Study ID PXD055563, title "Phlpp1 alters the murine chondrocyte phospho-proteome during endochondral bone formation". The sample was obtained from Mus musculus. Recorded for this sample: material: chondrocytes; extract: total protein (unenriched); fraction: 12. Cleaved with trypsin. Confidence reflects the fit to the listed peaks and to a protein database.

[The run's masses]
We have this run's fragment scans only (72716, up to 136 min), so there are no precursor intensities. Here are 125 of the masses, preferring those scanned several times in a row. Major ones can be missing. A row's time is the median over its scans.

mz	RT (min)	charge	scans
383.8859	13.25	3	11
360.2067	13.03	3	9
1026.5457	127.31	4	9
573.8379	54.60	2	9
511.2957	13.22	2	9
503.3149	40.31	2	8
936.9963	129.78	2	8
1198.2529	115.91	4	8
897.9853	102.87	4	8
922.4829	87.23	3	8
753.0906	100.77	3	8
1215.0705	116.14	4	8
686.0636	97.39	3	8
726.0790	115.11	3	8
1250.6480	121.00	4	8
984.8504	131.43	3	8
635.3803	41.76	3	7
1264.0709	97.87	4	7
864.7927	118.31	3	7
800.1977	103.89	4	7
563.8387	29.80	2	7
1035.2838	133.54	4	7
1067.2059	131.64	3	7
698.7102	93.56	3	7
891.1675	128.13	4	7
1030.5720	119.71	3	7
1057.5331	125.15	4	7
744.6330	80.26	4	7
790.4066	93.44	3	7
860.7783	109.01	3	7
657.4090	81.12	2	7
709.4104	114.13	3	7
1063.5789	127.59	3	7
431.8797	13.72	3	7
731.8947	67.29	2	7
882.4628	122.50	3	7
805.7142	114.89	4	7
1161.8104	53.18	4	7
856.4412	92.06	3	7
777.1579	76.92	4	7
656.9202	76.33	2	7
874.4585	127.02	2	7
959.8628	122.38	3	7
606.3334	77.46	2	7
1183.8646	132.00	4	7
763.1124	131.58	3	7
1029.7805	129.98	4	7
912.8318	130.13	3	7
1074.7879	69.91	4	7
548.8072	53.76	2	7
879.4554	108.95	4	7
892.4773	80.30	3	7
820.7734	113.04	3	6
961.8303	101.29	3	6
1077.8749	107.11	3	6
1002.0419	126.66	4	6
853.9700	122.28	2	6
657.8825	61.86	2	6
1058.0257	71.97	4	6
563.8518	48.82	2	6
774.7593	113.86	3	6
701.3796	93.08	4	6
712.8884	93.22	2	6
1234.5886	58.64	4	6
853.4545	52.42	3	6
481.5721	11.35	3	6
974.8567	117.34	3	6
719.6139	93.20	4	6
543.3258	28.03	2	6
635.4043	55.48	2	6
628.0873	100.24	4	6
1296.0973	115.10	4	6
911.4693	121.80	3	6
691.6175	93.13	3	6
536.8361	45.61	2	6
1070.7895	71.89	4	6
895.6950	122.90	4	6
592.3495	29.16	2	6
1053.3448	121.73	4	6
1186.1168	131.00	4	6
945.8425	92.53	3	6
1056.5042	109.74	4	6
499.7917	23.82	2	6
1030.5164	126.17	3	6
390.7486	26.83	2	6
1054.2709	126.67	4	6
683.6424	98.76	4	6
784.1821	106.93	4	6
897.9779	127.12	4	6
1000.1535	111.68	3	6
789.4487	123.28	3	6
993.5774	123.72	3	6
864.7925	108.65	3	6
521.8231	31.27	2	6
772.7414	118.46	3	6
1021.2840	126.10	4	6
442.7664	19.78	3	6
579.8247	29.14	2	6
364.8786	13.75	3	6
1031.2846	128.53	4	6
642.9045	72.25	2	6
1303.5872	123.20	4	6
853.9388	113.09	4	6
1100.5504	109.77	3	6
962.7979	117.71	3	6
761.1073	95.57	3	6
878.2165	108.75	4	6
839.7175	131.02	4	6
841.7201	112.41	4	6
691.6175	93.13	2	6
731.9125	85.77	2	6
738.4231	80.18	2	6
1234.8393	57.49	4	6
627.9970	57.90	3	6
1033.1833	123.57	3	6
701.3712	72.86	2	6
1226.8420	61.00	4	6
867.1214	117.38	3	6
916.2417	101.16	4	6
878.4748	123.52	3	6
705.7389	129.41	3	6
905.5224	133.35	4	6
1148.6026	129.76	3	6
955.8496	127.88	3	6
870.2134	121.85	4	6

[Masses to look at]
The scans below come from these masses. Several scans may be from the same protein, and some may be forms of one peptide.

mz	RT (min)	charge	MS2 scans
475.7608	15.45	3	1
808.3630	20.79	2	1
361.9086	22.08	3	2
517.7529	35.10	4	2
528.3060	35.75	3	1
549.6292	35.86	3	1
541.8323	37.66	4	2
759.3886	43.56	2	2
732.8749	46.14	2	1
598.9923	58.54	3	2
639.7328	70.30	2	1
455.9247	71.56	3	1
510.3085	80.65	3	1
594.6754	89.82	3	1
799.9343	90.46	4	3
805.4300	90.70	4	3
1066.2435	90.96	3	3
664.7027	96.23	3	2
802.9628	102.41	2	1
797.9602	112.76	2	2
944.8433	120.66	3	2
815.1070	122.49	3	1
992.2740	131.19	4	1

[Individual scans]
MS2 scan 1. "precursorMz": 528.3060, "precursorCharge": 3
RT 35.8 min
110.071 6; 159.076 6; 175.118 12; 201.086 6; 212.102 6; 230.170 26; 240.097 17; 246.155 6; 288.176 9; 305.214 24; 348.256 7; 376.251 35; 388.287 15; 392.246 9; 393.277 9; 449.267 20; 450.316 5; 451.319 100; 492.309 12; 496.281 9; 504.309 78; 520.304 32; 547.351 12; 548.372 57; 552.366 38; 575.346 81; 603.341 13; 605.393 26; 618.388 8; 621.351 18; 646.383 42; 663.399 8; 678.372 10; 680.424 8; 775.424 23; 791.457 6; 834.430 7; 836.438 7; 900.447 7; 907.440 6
ID: [TMTpro]-AQAAEQQTK[TMTpro]
Assignment confidence: very high, 99%
Next best: none in contention
From: Bromodomain PHD finger transcription factor (Bptf, A2A654)
Peak assignments: 451.319 -> y1 | 552.366 -> y2 | 680.424 -> y3 | 376.251 -> b1 | 504.309 -> b2 | 575.346 -> b3 | 646.383 -> b4 | 775.424 -> b5 | 663.399 -> y3-NH3 | 791.457 -> y4-NH3 | 348.256 -> a1 | 547.351 -> a3 | 618.388 -> a4 | 201.086 -> internal-AE | 305.214 -> whole tag

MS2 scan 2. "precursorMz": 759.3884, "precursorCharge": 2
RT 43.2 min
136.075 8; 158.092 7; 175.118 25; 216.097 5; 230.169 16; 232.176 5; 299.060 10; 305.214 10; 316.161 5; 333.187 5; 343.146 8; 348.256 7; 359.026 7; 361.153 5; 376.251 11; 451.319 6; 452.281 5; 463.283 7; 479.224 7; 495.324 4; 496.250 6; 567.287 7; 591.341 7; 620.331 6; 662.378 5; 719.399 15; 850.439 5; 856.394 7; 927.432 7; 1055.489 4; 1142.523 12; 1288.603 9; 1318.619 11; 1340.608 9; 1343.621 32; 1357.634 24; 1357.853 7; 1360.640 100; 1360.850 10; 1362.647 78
ID: [TMTpro]-ASQAGMTAYGTR
Assignment confidence: very high, 99%
Next best: none in contention
From: Calponin-3 (Cnn3, Q9DAW9)
Peak assignments: 175.118 -> y1 | 333.187 -> y3 | 496.250 -> y4 | 567.287 -> y5 | 856.394 -> y8 | 927.432 -> y9 | 1055.489 -> y10 | 1142.523 -> y11 | 376.251 -> b1 | 463.283 -> b2 | 591.341 -> b3 | 662.378 -> b4 | 719.399 -> b5 | 850.439 -> b6 | 158.092 -> y1-NH3 | 316.161 -> y3-NH3 | 479.224 -> y4-NH3 | 348.256 -> a1 | 361.153 -> internal-AGMT | 136.075 -> Imm-Y | 305.214 -> whole tag

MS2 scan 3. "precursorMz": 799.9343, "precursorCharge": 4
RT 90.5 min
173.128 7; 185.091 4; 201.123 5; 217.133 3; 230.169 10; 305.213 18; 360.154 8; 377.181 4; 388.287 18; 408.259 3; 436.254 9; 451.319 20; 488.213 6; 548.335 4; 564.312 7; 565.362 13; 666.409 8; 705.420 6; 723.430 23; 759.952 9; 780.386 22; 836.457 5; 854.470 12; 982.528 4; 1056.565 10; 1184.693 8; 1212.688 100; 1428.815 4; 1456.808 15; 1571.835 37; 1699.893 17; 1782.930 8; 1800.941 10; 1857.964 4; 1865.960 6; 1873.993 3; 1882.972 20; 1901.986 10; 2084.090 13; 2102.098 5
ID: [TMTpro]-MQTDK[TMTpro]PFDQTTISLQMGTNK[TMTpro]
Assignment confidence: very high, 99%
Next best: none in contention
From: Calponin-3 (Cnn3, Q9DAW9)
Peak assignments: 451.319 -> y1 | 565.362 -> y2 | 666.409 -> y3 | 723.430 -> y4 | 854.470 -> y5 | 982.528 -> y6 | 436.254 -> b1 | 564.312 -> b2 | 780.386 -> b4 | 1212.688 -> b5 | 1456.808 -> b7 | 1571.835 -> b8 | 1699.893 -> b9 | 1800.941 -> b10 | 1901.986 -> b11 | 2102.098 -> b13 | 548.335 -> y2-NH3 | 705.420 -> y4-H2O | 836.457 -> y5-H2O | 1782.930 -> b10-H2O | 2084.090 -> b13-H2O | 408.259 -> a1 | 1184.693 -> a5 | 1428.815 -> a7 | 1873.993 -> a11 | 173.128 -> internal-IS-CO | 201.123 -> internal-IS | 360.154 -> internal-PFD | 488.213 -> internal-PFDQ | 305.213 -> whole tag

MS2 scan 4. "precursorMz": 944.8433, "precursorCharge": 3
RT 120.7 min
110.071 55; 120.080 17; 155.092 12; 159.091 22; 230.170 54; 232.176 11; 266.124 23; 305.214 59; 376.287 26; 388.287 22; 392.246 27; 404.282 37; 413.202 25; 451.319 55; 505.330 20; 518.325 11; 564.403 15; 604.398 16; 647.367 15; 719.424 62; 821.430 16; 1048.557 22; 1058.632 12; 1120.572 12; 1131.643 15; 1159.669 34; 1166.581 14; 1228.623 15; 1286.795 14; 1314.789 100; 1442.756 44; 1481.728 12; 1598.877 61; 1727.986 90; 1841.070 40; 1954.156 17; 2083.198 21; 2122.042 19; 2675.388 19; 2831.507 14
ID: [TMTpro]-VNESSLNWPQLENIGNFIK[TMTpro], carrying a sodium ion in place of a proton (+21.982 Da) at an undetermined site
Assignment confidence: high, 90%
Next best: none in contention
From: Calponin-3 (Cnn3, Q9DAW9)
Peak assignments: 451.319 -> y1 | 564.403 -> y2 | 1598.877 -> y11 | 404.282 -> b1 | 518.325 -> b2 | 647.367 -> b3 | 821.430 -> b5 | 1048.557 -> b7 | 2122.042 -> b16 | 376.287 -> a1 | 120.080 -> Imm-F | 159.091 -> Imm-W | 305.214 -> whole tag

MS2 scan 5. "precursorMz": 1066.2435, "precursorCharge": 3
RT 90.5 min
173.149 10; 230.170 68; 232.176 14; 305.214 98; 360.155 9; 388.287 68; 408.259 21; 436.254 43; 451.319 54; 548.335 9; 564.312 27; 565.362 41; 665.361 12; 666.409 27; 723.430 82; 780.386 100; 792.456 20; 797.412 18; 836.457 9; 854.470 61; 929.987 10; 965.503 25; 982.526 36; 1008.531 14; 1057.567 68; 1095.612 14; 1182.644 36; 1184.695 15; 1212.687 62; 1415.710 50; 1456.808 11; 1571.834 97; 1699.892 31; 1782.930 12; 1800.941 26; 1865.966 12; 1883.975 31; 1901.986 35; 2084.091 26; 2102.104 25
The same neutral mass as scan 3, at another charge and at about the same time. The peaks in common include scan 3's b11, b13, y1, y2, y3, y4, y5 and y6.
ID: [TMTpro]-MQTDK[TMTpro]PFDQTTISLQMGTNK[TMTpro]
Assignment confidence: very high, 99%
Next best: none in contention
From: Calponin-3 (Cnn3, Q9DAW9)
Peak assignments: 451.319 -> y1 | 565.362 -> y2 | 666.409 -> y3 | 723.430 -> y4 | 854.470 -> y5 | 982.526 -> y6 | 1095.612 -> y7 | 1182.644 -> y8 | 436.254 -> b1 | 564.312 -> b2 | 665.361 -> b3 | 780.386 -> b4 | 1212.687 -> b5 | 1456.808 -> b7 | 1571.834 -> b8 | 1699.892 -> b9 | 1800.941 -> b10 | 1901.986 -> b11 | 2102.104 -> b13 | 548.335 -> y2-NH3 | 836.457 -> y5-H2O | 965.503 -> y6-NH3 | 1782.930 -> b10-H2O | 1883.975 -> b11-H2O | 2084.091 -> b13-H2O | 408.259 -> a1 | 1184.695 -> a5 | 360.155 -> internal-PFD | 792.456 -> internal-DK[TMTpro]PF | 305.214 -> whole tag

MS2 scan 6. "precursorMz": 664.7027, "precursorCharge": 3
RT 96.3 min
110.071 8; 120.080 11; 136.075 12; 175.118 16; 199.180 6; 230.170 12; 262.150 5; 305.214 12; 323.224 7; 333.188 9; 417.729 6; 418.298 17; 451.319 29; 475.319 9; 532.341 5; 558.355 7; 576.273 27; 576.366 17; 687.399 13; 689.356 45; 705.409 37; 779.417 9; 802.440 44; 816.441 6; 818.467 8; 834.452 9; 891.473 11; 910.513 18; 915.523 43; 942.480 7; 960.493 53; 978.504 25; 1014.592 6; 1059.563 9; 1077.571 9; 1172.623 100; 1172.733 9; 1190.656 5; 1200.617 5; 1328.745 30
ID: [TMTpro]-LGTEEGSVLLLNEASR
Assignment confidence: very high, 99%
Next best: none in contention
From: Integrin, alpha 10 (Itga10, E9Q6R1)
Peak assignments: 175.118 -> y1 | 262.150 -> y2 | 333.188 -> y3 | 576.273 -> y5 | 689.356 -> y6 | 802.440 -> y7 | 915.523 -> y8 | 1014.592 -> y9 | 418.298 -> b1 | 475.319 -> b2 | 576.366 -> b3 | 705.409 -> b4 | 834.452 -> b5 | 891.473 -> b6 | 978.504 -> b7 | 1077.571 -> b8 | 1190.656 -> b9 | 558.355 -> b3-H2O | 687.399 -> b4-H2O | 816.441 -> b5-H2O | 960.493 -> b7-H2O | 1059.563 -> b8-H2O | 305.214 -> whole tag

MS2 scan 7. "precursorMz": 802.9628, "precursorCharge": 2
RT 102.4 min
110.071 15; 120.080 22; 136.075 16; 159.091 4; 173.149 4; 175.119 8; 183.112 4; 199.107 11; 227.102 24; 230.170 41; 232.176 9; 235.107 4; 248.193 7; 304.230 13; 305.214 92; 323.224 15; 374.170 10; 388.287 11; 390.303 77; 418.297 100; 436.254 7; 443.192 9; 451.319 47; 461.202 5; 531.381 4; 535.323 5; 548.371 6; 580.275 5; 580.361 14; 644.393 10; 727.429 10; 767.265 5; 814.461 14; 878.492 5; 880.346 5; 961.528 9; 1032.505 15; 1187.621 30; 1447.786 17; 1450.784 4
ID: [TMTpro]-LPEFSFEK[TMTpro]
Assignment confidence: very high, 99%
Next best: none in contention
From: Endoplasmic reticulum junction formation protein lunapark (Lnpk, Q7TQ95)
Peak assignments: 451.319 -> y1 | 580.361 -> y2 | 727.429 -> y3 | 814.461 -> y4 | 961.528 -> y5 | 1187.621 -> y7 | 418.297 -> b1 | 644.393 -> b3 | 878.492 -> b5 | 390.303 -> a1 | 199.107 -> internal-PE-CO | 227.102 -> internal-PE | 235.107 -> internal-FS | 374.170 -> internal-PEF | 461.202 -> internal-PEFS | 120.080 -> Imm-F | 305.214 -> whole tag

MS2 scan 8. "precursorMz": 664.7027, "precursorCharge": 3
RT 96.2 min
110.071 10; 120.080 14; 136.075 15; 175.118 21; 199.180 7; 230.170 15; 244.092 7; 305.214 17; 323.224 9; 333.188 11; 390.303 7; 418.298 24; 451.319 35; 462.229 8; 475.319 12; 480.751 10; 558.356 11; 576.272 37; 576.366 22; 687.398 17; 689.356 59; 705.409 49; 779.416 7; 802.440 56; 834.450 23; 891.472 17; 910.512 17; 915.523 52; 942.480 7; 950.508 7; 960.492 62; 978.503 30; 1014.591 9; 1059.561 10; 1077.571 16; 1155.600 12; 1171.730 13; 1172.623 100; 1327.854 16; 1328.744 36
Same precursor as scan 6 and at about the same time. The peaks in common include that scan's b8, y1, y3, y5, y6, y7, y8 and y9.
ID: [TMTpro]-LGTEEGSVLLLNEASR
Assignment confidence: very high, 99%
Next best: none in contention
From: Integrin, alpha 10 (Itga10, E9Q6R1)
Peak assignments: 175.118 -> y1 | 333.188 -> y3 | 462.229 -> y4 | 576.272 -> y5 | 689.356 -> y6 | 802.440 -> y7 | 915.523 -> y8 | 1014.591 -> y9 | 418.298 -> b1 | 475.319 -> b2 | 576.366 -> b3 | 705.409 -> b4 | 834.450 -> b5 | 891.472 -> b6 | 978.503 -> b7 | 1077.571 -> b8 | 558.356 -> b3-H2O | 687.398 -> b4-H2O | 960.492 -> b7-H2O | 1059.561 -> b8-H2O | 390.303 -> a1 | 950.508 -> a7 | 244.092 -> internal-NE | 305.214 -> whole tag

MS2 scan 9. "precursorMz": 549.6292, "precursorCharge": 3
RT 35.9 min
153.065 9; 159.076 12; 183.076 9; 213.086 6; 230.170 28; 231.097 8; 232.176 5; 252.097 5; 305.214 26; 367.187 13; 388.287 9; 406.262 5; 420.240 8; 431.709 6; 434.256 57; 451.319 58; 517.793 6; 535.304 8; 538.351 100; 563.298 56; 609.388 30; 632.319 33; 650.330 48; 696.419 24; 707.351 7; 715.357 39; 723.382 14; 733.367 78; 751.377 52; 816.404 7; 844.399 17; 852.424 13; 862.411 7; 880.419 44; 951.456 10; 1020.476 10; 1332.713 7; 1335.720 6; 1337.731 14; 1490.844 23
ID: [TMTpro]-EESTEASASK[TMTpro]
Assignment confidence: very high, 99%
Next best: none in contention
From: Signal peptide peptidase (Hm13, Q9D8V0)
Peak assignments: 451.319 -> y1 | 538.351 -> y2 | 609.388 -> y3 | 696.419 -> y4 | 434.256 -> b1 | 563.298 -> b2 | 650.330 -> b3 | 751.377 -> b4 | 880.419 -> b5 | 951.456 -> b6 | 632.319 -> b3-H2O | 733.367 -> b4-H2O | 862.411 -> b5-H2O | 1020.476 -> b7-H2O | 406.262 -> a1 | 535.304 -> a2 | 723.382 -> a4 | 852.424 -> a5 | 159.076 -> internal-AS | 213.086 -> internal-TE-H2O | 231.097 -> internal-TE | 305.214 -> whole tag

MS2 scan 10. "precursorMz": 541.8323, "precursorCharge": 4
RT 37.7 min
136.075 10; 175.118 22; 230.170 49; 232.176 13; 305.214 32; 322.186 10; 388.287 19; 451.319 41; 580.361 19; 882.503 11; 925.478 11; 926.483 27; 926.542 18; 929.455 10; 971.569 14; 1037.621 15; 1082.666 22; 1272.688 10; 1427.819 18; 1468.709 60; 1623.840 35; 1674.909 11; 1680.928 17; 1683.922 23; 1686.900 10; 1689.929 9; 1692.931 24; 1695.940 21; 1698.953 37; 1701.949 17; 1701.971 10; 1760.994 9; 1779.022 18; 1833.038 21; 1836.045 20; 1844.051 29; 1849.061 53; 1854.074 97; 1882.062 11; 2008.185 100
ID: [TMTpro]-K[TMTpro]ANDK[TMTpro]DEK[TMTpro]
Assignment confidence: high, 90%
Next best: none in contention
From: Serrate RNA effector molecule homolog (Srrt, Q99MR6)
Peak assignments: 451.319 -> y1 | 580.361 -> y2 | 1427.819 -> y7 | 1037.621 -> b4 | 305.214 -> whole tag

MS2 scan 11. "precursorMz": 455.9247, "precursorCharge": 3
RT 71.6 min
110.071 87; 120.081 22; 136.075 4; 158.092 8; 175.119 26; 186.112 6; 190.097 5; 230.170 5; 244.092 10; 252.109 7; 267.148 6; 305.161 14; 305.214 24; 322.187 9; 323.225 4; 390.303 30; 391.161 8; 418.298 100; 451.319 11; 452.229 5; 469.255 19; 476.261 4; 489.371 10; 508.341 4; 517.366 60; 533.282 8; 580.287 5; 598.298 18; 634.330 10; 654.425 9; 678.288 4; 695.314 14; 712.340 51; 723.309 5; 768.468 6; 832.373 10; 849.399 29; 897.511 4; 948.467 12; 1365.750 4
ID: [TMTpro]-LVHNEFFR
Assignment confidence: very high, 99%
Next best: none in contention
From: Integrin, alpha 10 (Itga10, E9Q6R1)
Peak assignments: 175.119 -> y1 | 322.187 -> y2 | 469.255 -> y3 | 598.298 -> y4 | 712.340 -> y5 | 849.399 -> y6 | 948.467 -> y7 | 418.298 -> b1 | 517.366 -> b2 | 654.425 -> b3 | 768.468 -> b4 | 897.511 -> b5 | 158.092 -> y1-NH3 | 305.161 -> y2-NH3 | 452.229 -> y3-NH3 | 580.287 -> y4-H2O | 695.314 -> y5-NH3 | 832.373 -> y6-NH3 | 390.303 -> a1 | 489.371 -> a2 | 1365.750 -> parent | 244.092 -> internal-NE | 252.109 -> internal-HN | 391.161 -> internal-NEF | 110.071 -> Imm-H | 120.081 -> Imm-F | 305.214 -> whole tag

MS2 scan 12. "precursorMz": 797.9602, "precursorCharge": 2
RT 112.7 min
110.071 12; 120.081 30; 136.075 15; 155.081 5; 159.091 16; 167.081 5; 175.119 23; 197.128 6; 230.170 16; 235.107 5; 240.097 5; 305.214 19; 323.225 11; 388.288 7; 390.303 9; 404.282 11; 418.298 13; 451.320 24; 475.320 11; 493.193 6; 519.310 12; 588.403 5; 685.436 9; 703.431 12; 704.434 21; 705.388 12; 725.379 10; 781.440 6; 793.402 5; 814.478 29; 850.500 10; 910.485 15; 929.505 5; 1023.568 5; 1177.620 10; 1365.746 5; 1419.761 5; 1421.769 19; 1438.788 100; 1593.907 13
ID: [TMTpro]-ITFDEIVNIAR
Assignment confidence: very high, 99%
Next best: none in contention
From: Large ribosomal subunit protein uL11 (Rpl12, P35979)
Peak assignments: 175.119 -> y1 | 685.436 -> y6 | 814.478 -> y7 | 929.505 -> y8 | 1177.620 -> y10 | 418.298 -> b1 | 781.440 -> b4 | 910.485 -> b5 | 1023.568 -> b6 | 390.303 -> a1 | 493.193 -> internal-TFDE | 120.081 -> Imm-F | 305.214 -> whole tag

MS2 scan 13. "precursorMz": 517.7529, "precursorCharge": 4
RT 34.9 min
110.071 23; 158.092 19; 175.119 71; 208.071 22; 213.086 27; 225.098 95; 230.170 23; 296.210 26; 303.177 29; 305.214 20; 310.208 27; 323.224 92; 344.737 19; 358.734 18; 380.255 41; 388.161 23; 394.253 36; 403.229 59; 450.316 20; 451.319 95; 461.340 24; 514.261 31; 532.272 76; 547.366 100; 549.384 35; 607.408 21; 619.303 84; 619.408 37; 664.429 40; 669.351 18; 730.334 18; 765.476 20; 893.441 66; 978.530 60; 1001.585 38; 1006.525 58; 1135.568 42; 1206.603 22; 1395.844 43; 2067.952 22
ID: [TMTpro]-SHYSNIEANESEEVR
Assignment confidence: very high, 99%
Next best: none in contention
From: Calpain small subunit 1 (Capns1, O88456)
Peak assignments: 175.119 -> y1 | 403.229 -> y3 | 532.272 -> y4 | 619.303 -> y5 | 893.441 -> b5 | 1006.525 -> b6 | 1135.568 -> b7 | 1206.603 -> b8 | 158.092 -> y1-NH3 | 514.261 -> y4-H2O | 730.334 -> y6-H2O | 978.530 -> a6 | 388.161 -> internal-HYS | 110.071 -> Imm-H | 305.214 -> whole tag

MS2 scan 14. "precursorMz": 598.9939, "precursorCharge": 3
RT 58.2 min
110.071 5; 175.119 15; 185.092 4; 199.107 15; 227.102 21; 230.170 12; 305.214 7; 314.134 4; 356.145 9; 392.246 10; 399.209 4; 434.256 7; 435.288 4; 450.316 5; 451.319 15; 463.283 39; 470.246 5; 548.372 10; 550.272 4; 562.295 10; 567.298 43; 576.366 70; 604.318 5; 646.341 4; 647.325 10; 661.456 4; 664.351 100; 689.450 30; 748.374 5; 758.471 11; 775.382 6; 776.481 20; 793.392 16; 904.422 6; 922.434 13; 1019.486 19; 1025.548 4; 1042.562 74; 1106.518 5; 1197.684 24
ID: [TMTpro]-SALLSPEEPPASHR
Assignment confidence: very high, 99%
Next best: none in contention
From: Endoplasmic reticulum transmembrane helix translocase (Atp13a1, Q9EPE9)
Peak assignments: 175.119 -> y1 | 399.209 -> y3 | 470.246 -> y4 | 567.298 -> y5 | 664.351 -> y6 | 793.392 -> y7 | 922.434 -> y8 | 1019.486 -> y9 | 1106.518 -> y10 | 392.246 -> b1 | 463.283 -> b2 | 576.366 -> b3 | 689.450 -> b4 | 776.481 -> b5 | 550.272 -> y5-NH3 | 646.341 -> y6-H2O | 647.325 -> y6-NH3 | 775.382 -> y7-H2O | 904.422 -> y8-H2O | 758.471 -> b5-H2O | 435.288 -> a2 | 548.372 -> a3 | 661.456 -> a4 | 185.092 -> internal-SP | 199.107 -> internal-PE-CO | 227.102 -> internal-PE | 314.134 -> internal-SPE | 356.145 -> internal-PEE | 110.071 -> Imm-H | 305.214 -> whole tag

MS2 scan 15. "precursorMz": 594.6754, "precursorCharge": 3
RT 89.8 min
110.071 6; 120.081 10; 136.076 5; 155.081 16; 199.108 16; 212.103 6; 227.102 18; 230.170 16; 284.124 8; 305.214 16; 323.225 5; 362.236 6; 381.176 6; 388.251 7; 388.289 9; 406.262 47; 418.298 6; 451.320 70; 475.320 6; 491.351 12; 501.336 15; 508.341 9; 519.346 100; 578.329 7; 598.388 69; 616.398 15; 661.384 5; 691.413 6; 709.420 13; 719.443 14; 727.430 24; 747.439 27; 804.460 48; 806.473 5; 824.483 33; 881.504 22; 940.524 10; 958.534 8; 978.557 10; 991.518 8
ID: [TMTpro]-TLPMGPGPEFK[TMTpro]
Assignment confidence: very high, 99%
Next best: none in contention
From: Integrin, alpha 10 (Itga10, E9Q6R1)
Peak assignments: 451.320 -> y1 | 598.388 -> y2 | 727.430 -> y3 | 824.483 -> y4 | 881.504 -> y5 | 978.557 -> y6 | 406.262 -> b1 | 519.346 -> b2 | 616.398 -> b3 | 747.439 -> b4 | 804.460 -> b5 | 958.534 -> b7 | 709.420 -> y3-H2O | 806.473 -> y4-H2O | 501.336 -> b2-H2O | 940.524 -> b7-H2O | 491.351 -> a2 | 719.443 -> a4 | 155.081 -> internal-GP | 199.108 -> internal-PE-CO | 212.103 -> internal-GPG | 227.102 -> internal-PE | 284.124 -> internal-GPE | 381.176 -> internal-PGPE | 120.081 -> Imm-F | 305.214 -> whole tag

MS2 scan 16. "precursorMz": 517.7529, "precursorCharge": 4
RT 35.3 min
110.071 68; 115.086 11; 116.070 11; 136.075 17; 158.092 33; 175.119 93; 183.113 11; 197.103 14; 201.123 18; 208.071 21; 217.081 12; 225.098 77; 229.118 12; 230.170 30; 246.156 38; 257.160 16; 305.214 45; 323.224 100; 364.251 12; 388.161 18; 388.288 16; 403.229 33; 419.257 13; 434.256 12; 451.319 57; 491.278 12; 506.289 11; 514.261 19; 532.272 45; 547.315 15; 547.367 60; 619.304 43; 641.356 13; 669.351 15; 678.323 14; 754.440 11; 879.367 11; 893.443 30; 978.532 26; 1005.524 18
Same precursor as scan 13 and at about the same time. Shared peaks include scan 13's b5, y1, y3, y4 and y5.
ID: [TMTpro]-SHYSNIEANESEEVR
Assignment confidence: high, 90%
Next best: none in contention
From: Calpain small subunit 1 (Capns1, O88456)
Peak assignments: 175.119 -> y1 | 403.229 -> y3 | 532.272 -> y4 | 619.304 -> y5 | 893.443 -> b5 | 158.092 -> y1-NH3 | 257.160 -> y2-NH3 | 514.261 -> y4-H2O | 364.251 -> a1 | 388.161 -> internal-HYS | 110.071 -> Imm-H | 136.075 -> Imm-Y | 305.214 -> whole tag

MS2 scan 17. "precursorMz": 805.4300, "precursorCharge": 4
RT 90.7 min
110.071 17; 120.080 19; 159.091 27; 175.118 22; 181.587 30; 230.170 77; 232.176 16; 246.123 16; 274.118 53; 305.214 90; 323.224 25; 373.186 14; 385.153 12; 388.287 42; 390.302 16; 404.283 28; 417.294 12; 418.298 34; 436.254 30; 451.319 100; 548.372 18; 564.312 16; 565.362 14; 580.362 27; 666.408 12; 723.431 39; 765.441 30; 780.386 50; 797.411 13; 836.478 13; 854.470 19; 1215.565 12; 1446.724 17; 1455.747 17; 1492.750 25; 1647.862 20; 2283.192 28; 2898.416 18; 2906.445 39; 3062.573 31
ID: [TMTpro]-MQTDK[TMTpro]PFDQTTISLQMGTNK[TMTpro] with a sodium ion in place of a proton (+21.982 Da) (unlocalised)
Assignment confidence: low, 40%
Next best: none in contention
From: Calponin-3 (Cnn3, Q9DAW9), if the peptide is right
Peak assignments: 451.319 -> y1 | 565.362 -> y2 | 666.408 -> y3 | 723.431 -> y4 | 854.470 -> y5 | 436.254 -> b1 | 564.312 -> b2 | 780.386 -> b4 | 797.411 -> b8 2+ | 373.186 -> internal-LQM | 120.080 -> Imm-F | 305.214 -> whole tag

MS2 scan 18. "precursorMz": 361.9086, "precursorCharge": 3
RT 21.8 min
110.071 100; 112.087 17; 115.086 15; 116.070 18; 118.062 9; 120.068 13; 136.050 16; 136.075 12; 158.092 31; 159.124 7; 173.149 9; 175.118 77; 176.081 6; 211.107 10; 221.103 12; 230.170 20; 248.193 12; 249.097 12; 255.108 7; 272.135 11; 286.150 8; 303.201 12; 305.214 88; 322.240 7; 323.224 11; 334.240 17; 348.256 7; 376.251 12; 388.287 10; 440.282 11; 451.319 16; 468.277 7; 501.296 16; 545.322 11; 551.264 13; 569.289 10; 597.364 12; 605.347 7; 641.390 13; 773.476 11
ID: none found

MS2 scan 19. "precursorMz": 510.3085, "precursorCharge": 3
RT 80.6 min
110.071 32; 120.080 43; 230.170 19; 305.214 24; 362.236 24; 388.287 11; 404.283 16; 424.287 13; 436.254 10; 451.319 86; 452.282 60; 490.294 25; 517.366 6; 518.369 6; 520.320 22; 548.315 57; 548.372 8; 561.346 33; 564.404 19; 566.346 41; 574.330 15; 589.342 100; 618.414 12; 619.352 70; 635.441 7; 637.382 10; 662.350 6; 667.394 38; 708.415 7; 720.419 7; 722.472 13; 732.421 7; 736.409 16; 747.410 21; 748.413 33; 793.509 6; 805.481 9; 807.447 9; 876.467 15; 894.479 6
ID: [TMTpro]-FHFASALK[TMTpro]
Assignment confidence: very high, 99%
Next best: none in contention
From: Endoplasmic reticulum transmembrane helix translocase (Atp13a1, Q9EPE9)
Peak assignments: 451.319 -> y1 | 564.404 -> y2 | 635.441 -> y3 | 722.472 -> y4 | 793.509 -> y5 | 452.282 -> b1 | 589.342 -> b2 | 736.409 -> b3 | 807.447 -> b4 | 894.479 -> b5 | 618.414 -> y3-NH3 | 876.467 -> b5-H2O | 424.287 -> a1 | 561.346 -> a2 | 708.415 -> a3 | 110.071 -> Imm-H | 120.080 -> Imm-F | 305.214 -> whole tag

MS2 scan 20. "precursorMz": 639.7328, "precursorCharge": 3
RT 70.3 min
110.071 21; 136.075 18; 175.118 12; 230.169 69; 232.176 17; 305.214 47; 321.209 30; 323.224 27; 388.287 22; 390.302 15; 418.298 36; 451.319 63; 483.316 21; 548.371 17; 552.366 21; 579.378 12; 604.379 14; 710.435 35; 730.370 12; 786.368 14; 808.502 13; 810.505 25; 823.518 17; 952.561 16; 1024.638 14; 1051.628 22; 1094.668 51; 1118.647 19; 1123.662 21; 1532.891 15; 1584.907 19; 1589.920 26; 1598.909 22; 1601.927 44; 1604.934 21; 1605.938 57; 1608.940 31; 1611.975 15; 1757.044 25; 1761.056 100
ID: [TMTpro]-LK[TMTpro]DELASTK[TMTpro]
Assignment confidence: very high, 99%
Next best: none in contention
From: B-cell receptor-associated protein 31 (Bcap31, Q61335)
Peak assignments: 451.319 -> y1 | 552.366 -> y2 | 710.435 -> y4 | 823.518 -> y5 | 952.561 -> y6 | 418.298 -> b1 | 483.316 -> b3 2+ | 1094.668 -> b4 | 604.379 -> b5 2+ | 390.302 -> a1 | 305.214 -> whole tag

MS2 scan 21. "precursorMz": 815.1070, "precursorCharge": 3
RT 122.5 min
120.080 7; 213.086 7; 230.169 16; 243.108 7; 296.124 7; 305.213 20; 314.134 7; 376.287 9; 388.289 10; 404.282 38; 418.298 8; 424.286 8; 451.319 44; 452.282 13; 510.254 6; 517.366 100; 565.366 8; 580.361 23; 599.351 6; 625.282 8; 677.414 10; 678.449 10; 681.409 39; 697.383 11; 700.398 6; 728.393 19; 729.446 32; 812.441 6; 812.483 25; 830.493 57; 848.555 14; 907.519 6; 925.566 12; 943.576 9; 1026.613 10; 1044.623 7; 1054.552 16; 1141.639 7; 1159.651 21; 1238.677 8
ID: [TMTpro]-VIPDTLTDMVNQMTEK[TMTpro]
Assignment confidence: very high, 99%
Next best: none in contention
From: Ceramide glucosyltransferase (Ugcg, O88693)
Peak assignments: 451.319 -> y1 | 580.361 -> y2 | 681.409 -> y3 | 812.441 -> y4 | 1054.552 -> y6 | 404.282 -> b1 | 517.366 -> b2 | 729.446 -> b4 | 830.493 -> b5 | 943.576 -> b6 | 1044.623 -> b7 | 1159.651 -> b8 | 812.483 -> b5-H2O | 925.566 -> b6-H2O | 1026.613 -> b7-H2O | 1141.639 -> b8-H2O | 376.287 -> a1 | 213.086 -> internal-PD | 243.108 -> internal-NQ | 296.124 -> internal-PDT-H2O | 314.134 -> internal-PDT | 305.213 -> whole tag

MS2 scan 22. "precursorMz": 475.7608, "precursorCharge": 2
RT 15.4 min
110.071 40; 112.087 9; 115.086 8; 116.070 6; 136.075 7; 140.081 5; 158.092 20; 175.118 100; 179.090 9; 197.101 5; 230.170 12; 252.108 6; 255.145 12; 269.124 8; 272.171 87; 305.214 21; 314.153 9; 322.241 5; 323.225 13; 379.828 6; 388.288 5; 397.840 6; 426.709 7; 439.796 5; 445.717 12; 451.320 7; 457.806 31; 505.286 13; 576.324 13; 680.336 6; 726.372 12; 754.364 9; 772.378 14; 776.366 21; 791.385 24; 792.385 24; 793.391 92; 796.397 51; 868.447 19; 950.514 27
ID: no confident match

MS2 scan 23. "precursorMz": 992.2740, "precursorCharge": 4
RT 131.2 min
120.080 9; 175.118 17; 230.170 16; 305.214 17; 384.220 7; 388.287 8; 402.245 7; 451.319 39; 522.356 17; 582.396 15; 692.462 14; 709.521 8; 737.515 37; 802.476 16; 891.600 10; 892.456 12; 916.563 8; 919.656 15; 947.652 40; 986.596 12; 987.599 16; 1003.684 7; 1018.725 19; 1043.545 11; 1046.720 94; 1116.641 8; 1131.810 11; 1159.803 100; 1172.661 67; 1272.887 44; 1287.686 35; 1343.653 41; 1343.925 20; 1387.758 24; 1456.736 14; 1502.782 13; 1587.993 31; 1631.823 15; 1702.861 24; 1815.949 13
ID: [TMTpro]-PHDIFEANDLFENGNMTQVQTTLVALAGLAK[TMTpro]
Assignment confidence: low, 60%
Next best: none in contention
From: Calponin-3 (Cnn3, Q9DAW9), if the peptide is right
Peak assignments: 451.319 -> y1 | 522.356 -> y2 | 692.462 -> y4 | 384.220 -> b4 2+ | 1043.545 -> b6 | 1343.653 -> b9 | 1456.736 -> b10 | 120.080 -> Imm-F | 305.214 -> whole tag

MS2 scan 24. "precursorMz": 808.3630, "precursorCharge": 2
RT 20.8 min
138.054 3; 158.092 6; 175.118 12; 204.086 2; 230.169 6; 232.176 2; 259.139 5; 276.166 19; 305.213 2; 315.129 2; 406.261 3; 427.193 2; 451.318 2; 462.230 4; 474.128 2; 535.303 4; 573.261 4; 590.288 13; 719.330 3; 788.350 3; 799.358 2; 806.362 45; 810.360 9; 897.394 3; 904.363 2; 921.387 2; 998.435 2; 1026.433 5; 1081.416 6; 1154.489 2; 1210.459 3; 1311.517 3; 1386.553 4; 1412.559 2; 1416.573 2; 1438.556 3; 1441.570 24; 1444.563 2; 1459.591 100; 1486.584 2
ID: [TMTpro]-TEC[Carbamidomethyl]DSEQGETR
Assignment confidence: very high, 99%
Next best: none in contention
From: Bromodomain PHD finger transcription factor (Bptf, A2A654)
Peak assignments: 175.118 -> y1 | 276.166 -> y2 | 462.230 -> y4 | 590.288 -> y5 | 719.330 -> y6 | 806.362 -> y7 | 921.387 -> y8 | 1081.416 -> y9 | 1210.459 -> y10 | 406.261 -> b1 | 535.303 -> b2 | 810.360 -> b4 | 897.394 -> b5 | 1026.433 -> b6 | 1154.489 -> b7 | 158.092 -> y1-NH3 | 259.139 -> y2-NH3 | 573.261 -> y5-NH3 | 788.350 -> y7-H2O | 904.363 -> y8-NH3 | 998.435 -> a6 | 799.358 -> parent-H2O 2+ | 315.129 -> internal-EQG | 305.213 -> whole tag

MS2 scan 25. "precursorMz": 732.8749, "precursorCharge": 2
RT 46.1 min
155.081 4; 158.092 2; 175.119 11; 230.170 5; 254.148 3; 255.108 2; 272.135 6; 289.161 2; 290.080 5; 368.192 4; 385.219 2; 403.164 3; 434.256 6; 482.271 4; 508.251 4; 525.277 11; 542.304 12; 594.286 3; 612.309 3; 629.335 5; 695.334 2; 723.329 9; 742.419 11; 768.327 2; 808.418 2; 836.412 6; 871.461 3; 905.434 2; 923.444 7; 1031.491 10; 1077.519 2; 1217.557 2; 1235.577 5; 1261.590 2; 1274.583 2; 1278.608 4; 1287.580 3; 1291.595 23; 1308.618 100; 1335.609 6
ID: [TMTpro]-EC[Carbamidomethyl]ELSPGVNR
Assignment confidence: very high, 99%
Next best: none in contention
From: Serrate RNA effector molecule homolog (Srrt, Q99MR6)
Peak assignments: 175.119 -> y1 | 289.161 -> y2 | 542.304 -> y5 | 629.335 -> y6 | 742.419 -> y7 | 871.461 -> y8 | 1031.491 -> y9 | 434.256 -> b1 | 594.286 -> b2 | 723.329 -> b3 | 836.412 -> b4 | 923.444 -> b5 | 1077.519 -> b7 | 158.092 -> y1-NH3 | 272.135 -> y2-NH3 | 525.277 -> y5-NH3 | 612.309 -> y6-NH3 | 905.434 -> b5-H2O | 695.334 -> a3 | 808.418 -> a4 | 254.148 -> internal-PGV | 368.192 -> internal-PGVN | 403.164 -> internal-C[Carbamidomethyl]EL

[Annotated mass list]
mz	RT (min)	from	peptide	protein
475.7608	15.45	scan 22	not assigned	-
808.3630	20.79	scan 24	[TMTpro]-TEC[Carbamidomethyl]DSEQGETR	Bptf
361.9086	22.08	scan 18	not assigned	-
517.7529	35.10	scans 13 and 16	[TMTpro]-SHYSNIEANESEEVR	Capns1
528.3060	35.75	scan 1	[TMTpro]-AQAAEQQTK[TMTpro]	Bptf
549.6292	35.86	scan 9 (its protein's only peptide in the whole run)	[TMTpro]-EESTEASASK[TMTpro]	Hm13 (rests on one peptide)
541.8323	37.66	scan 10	[TMTpro]-K[TMTpro]ANDK[TMTpro]DEK[TMTpro]	Srrt
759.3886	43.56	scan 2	[TMTpro]-ASQAGMTAYGTR	Cnn3
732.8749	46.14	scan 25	[TMTpro]-EC[Carbamidomethyl]ELSPGVNR	Srrt
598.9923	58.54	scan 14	[TMTpro]-SALLSPEEPPASHR	Atp13a1
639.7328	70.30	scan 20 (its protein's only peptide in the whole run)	[TMTpro]-LK[TMTpro]DELASTK[TMTpro]	Bcap31 (rests on one peptide)
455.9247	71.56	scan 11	[TMTpro]-LVHNEFFR	Itga10
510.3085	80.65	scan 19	[TMTpro]-FHFASALK[TMTpro]	Atp13a1
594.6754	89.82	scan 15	[TMTpro]-TLPMGPGPEFK[TMTpro]	Itga10
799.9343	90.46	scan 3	[TMTpro]-MQTDK[TMTpro]PFDQTTISLQMGTNK[TMTpro]	Cnn3
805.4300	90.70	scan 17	[TMTpro]-MQTDK[TMTpro]PFDQTTISLQMGTNK[TMTpro] with a sodium ion in place of a proton (+21.982 Da); the site is not settled (only a guess)	Cnn3, if the peptide is right
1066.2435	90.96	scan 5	[TMTpro]-MQTDK[TMTpro]PFDQTTISLQMGTNK[TMTpro]	Cnn3
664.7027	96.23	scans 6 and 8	[TMTpro]-LGTEEGSVLLLNEASR	Itga10
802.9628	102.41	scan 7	[TMTpro]-LPEFSFEK[TMTpro]	Lnpk
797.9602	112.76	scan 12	[TMTpro]-ITFDEIVNIAR	Rpl12
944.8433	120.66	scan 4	[TMTpro]-VNESSLNWPQLENIGNFIK[TMTpro] with a sodium ion in place of a proton (+21.982 Da) (unlocalised)	Cnn3
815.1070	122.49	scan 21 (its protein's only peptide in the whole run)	[TMTpro]-VIPDTLTDMVNQMTEK[TMTpro]	Ugcg (rests on one peptide)
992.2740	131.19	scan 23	[TMTpro]-PHDIFEANDLFENGNMTQVQTTLVALAGLAK[TMTpro] (uncertain)	Cnn3, if the peptide is right

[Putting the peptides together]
- Scans 1 and 24: 2 peptides of Bromodomain PHD finger transcription factor (Bptf, A2A654). These scans cover residues 1091-1101 and 2036-2044 of its 3036 residues.
- Scans 2, 3, 4 and 5: 3 peptides of Calponin-3 (Cnn3, Q9DAW9). These scans cover residues 73-91, 174-185 and 193-212 of its 330 residues. Scans 17 and 23 may belong here too.
- Scans 6, 8, 11 and 15: 3 peptides of Integrin, alpha 10 (Itga10, E9Q6R1). These scans cover residues 959-969, 1068-1075 and 1090-1105 of its 1167 residues.
- Scans 10 and 25: 2 peptides of Serrate RNA effector molecule homolog (Srrt, Q99MR6). These scans cover residues 301-308 and 488-497 of its 875 residues.
- Scans 14 and 19: 2 peptides of Endoplasmic reticulum transmembrane helix translocase (Atp13a1, Q9EPE9). These scans cover residues 621-628 and 914-927 of its 1200 residues.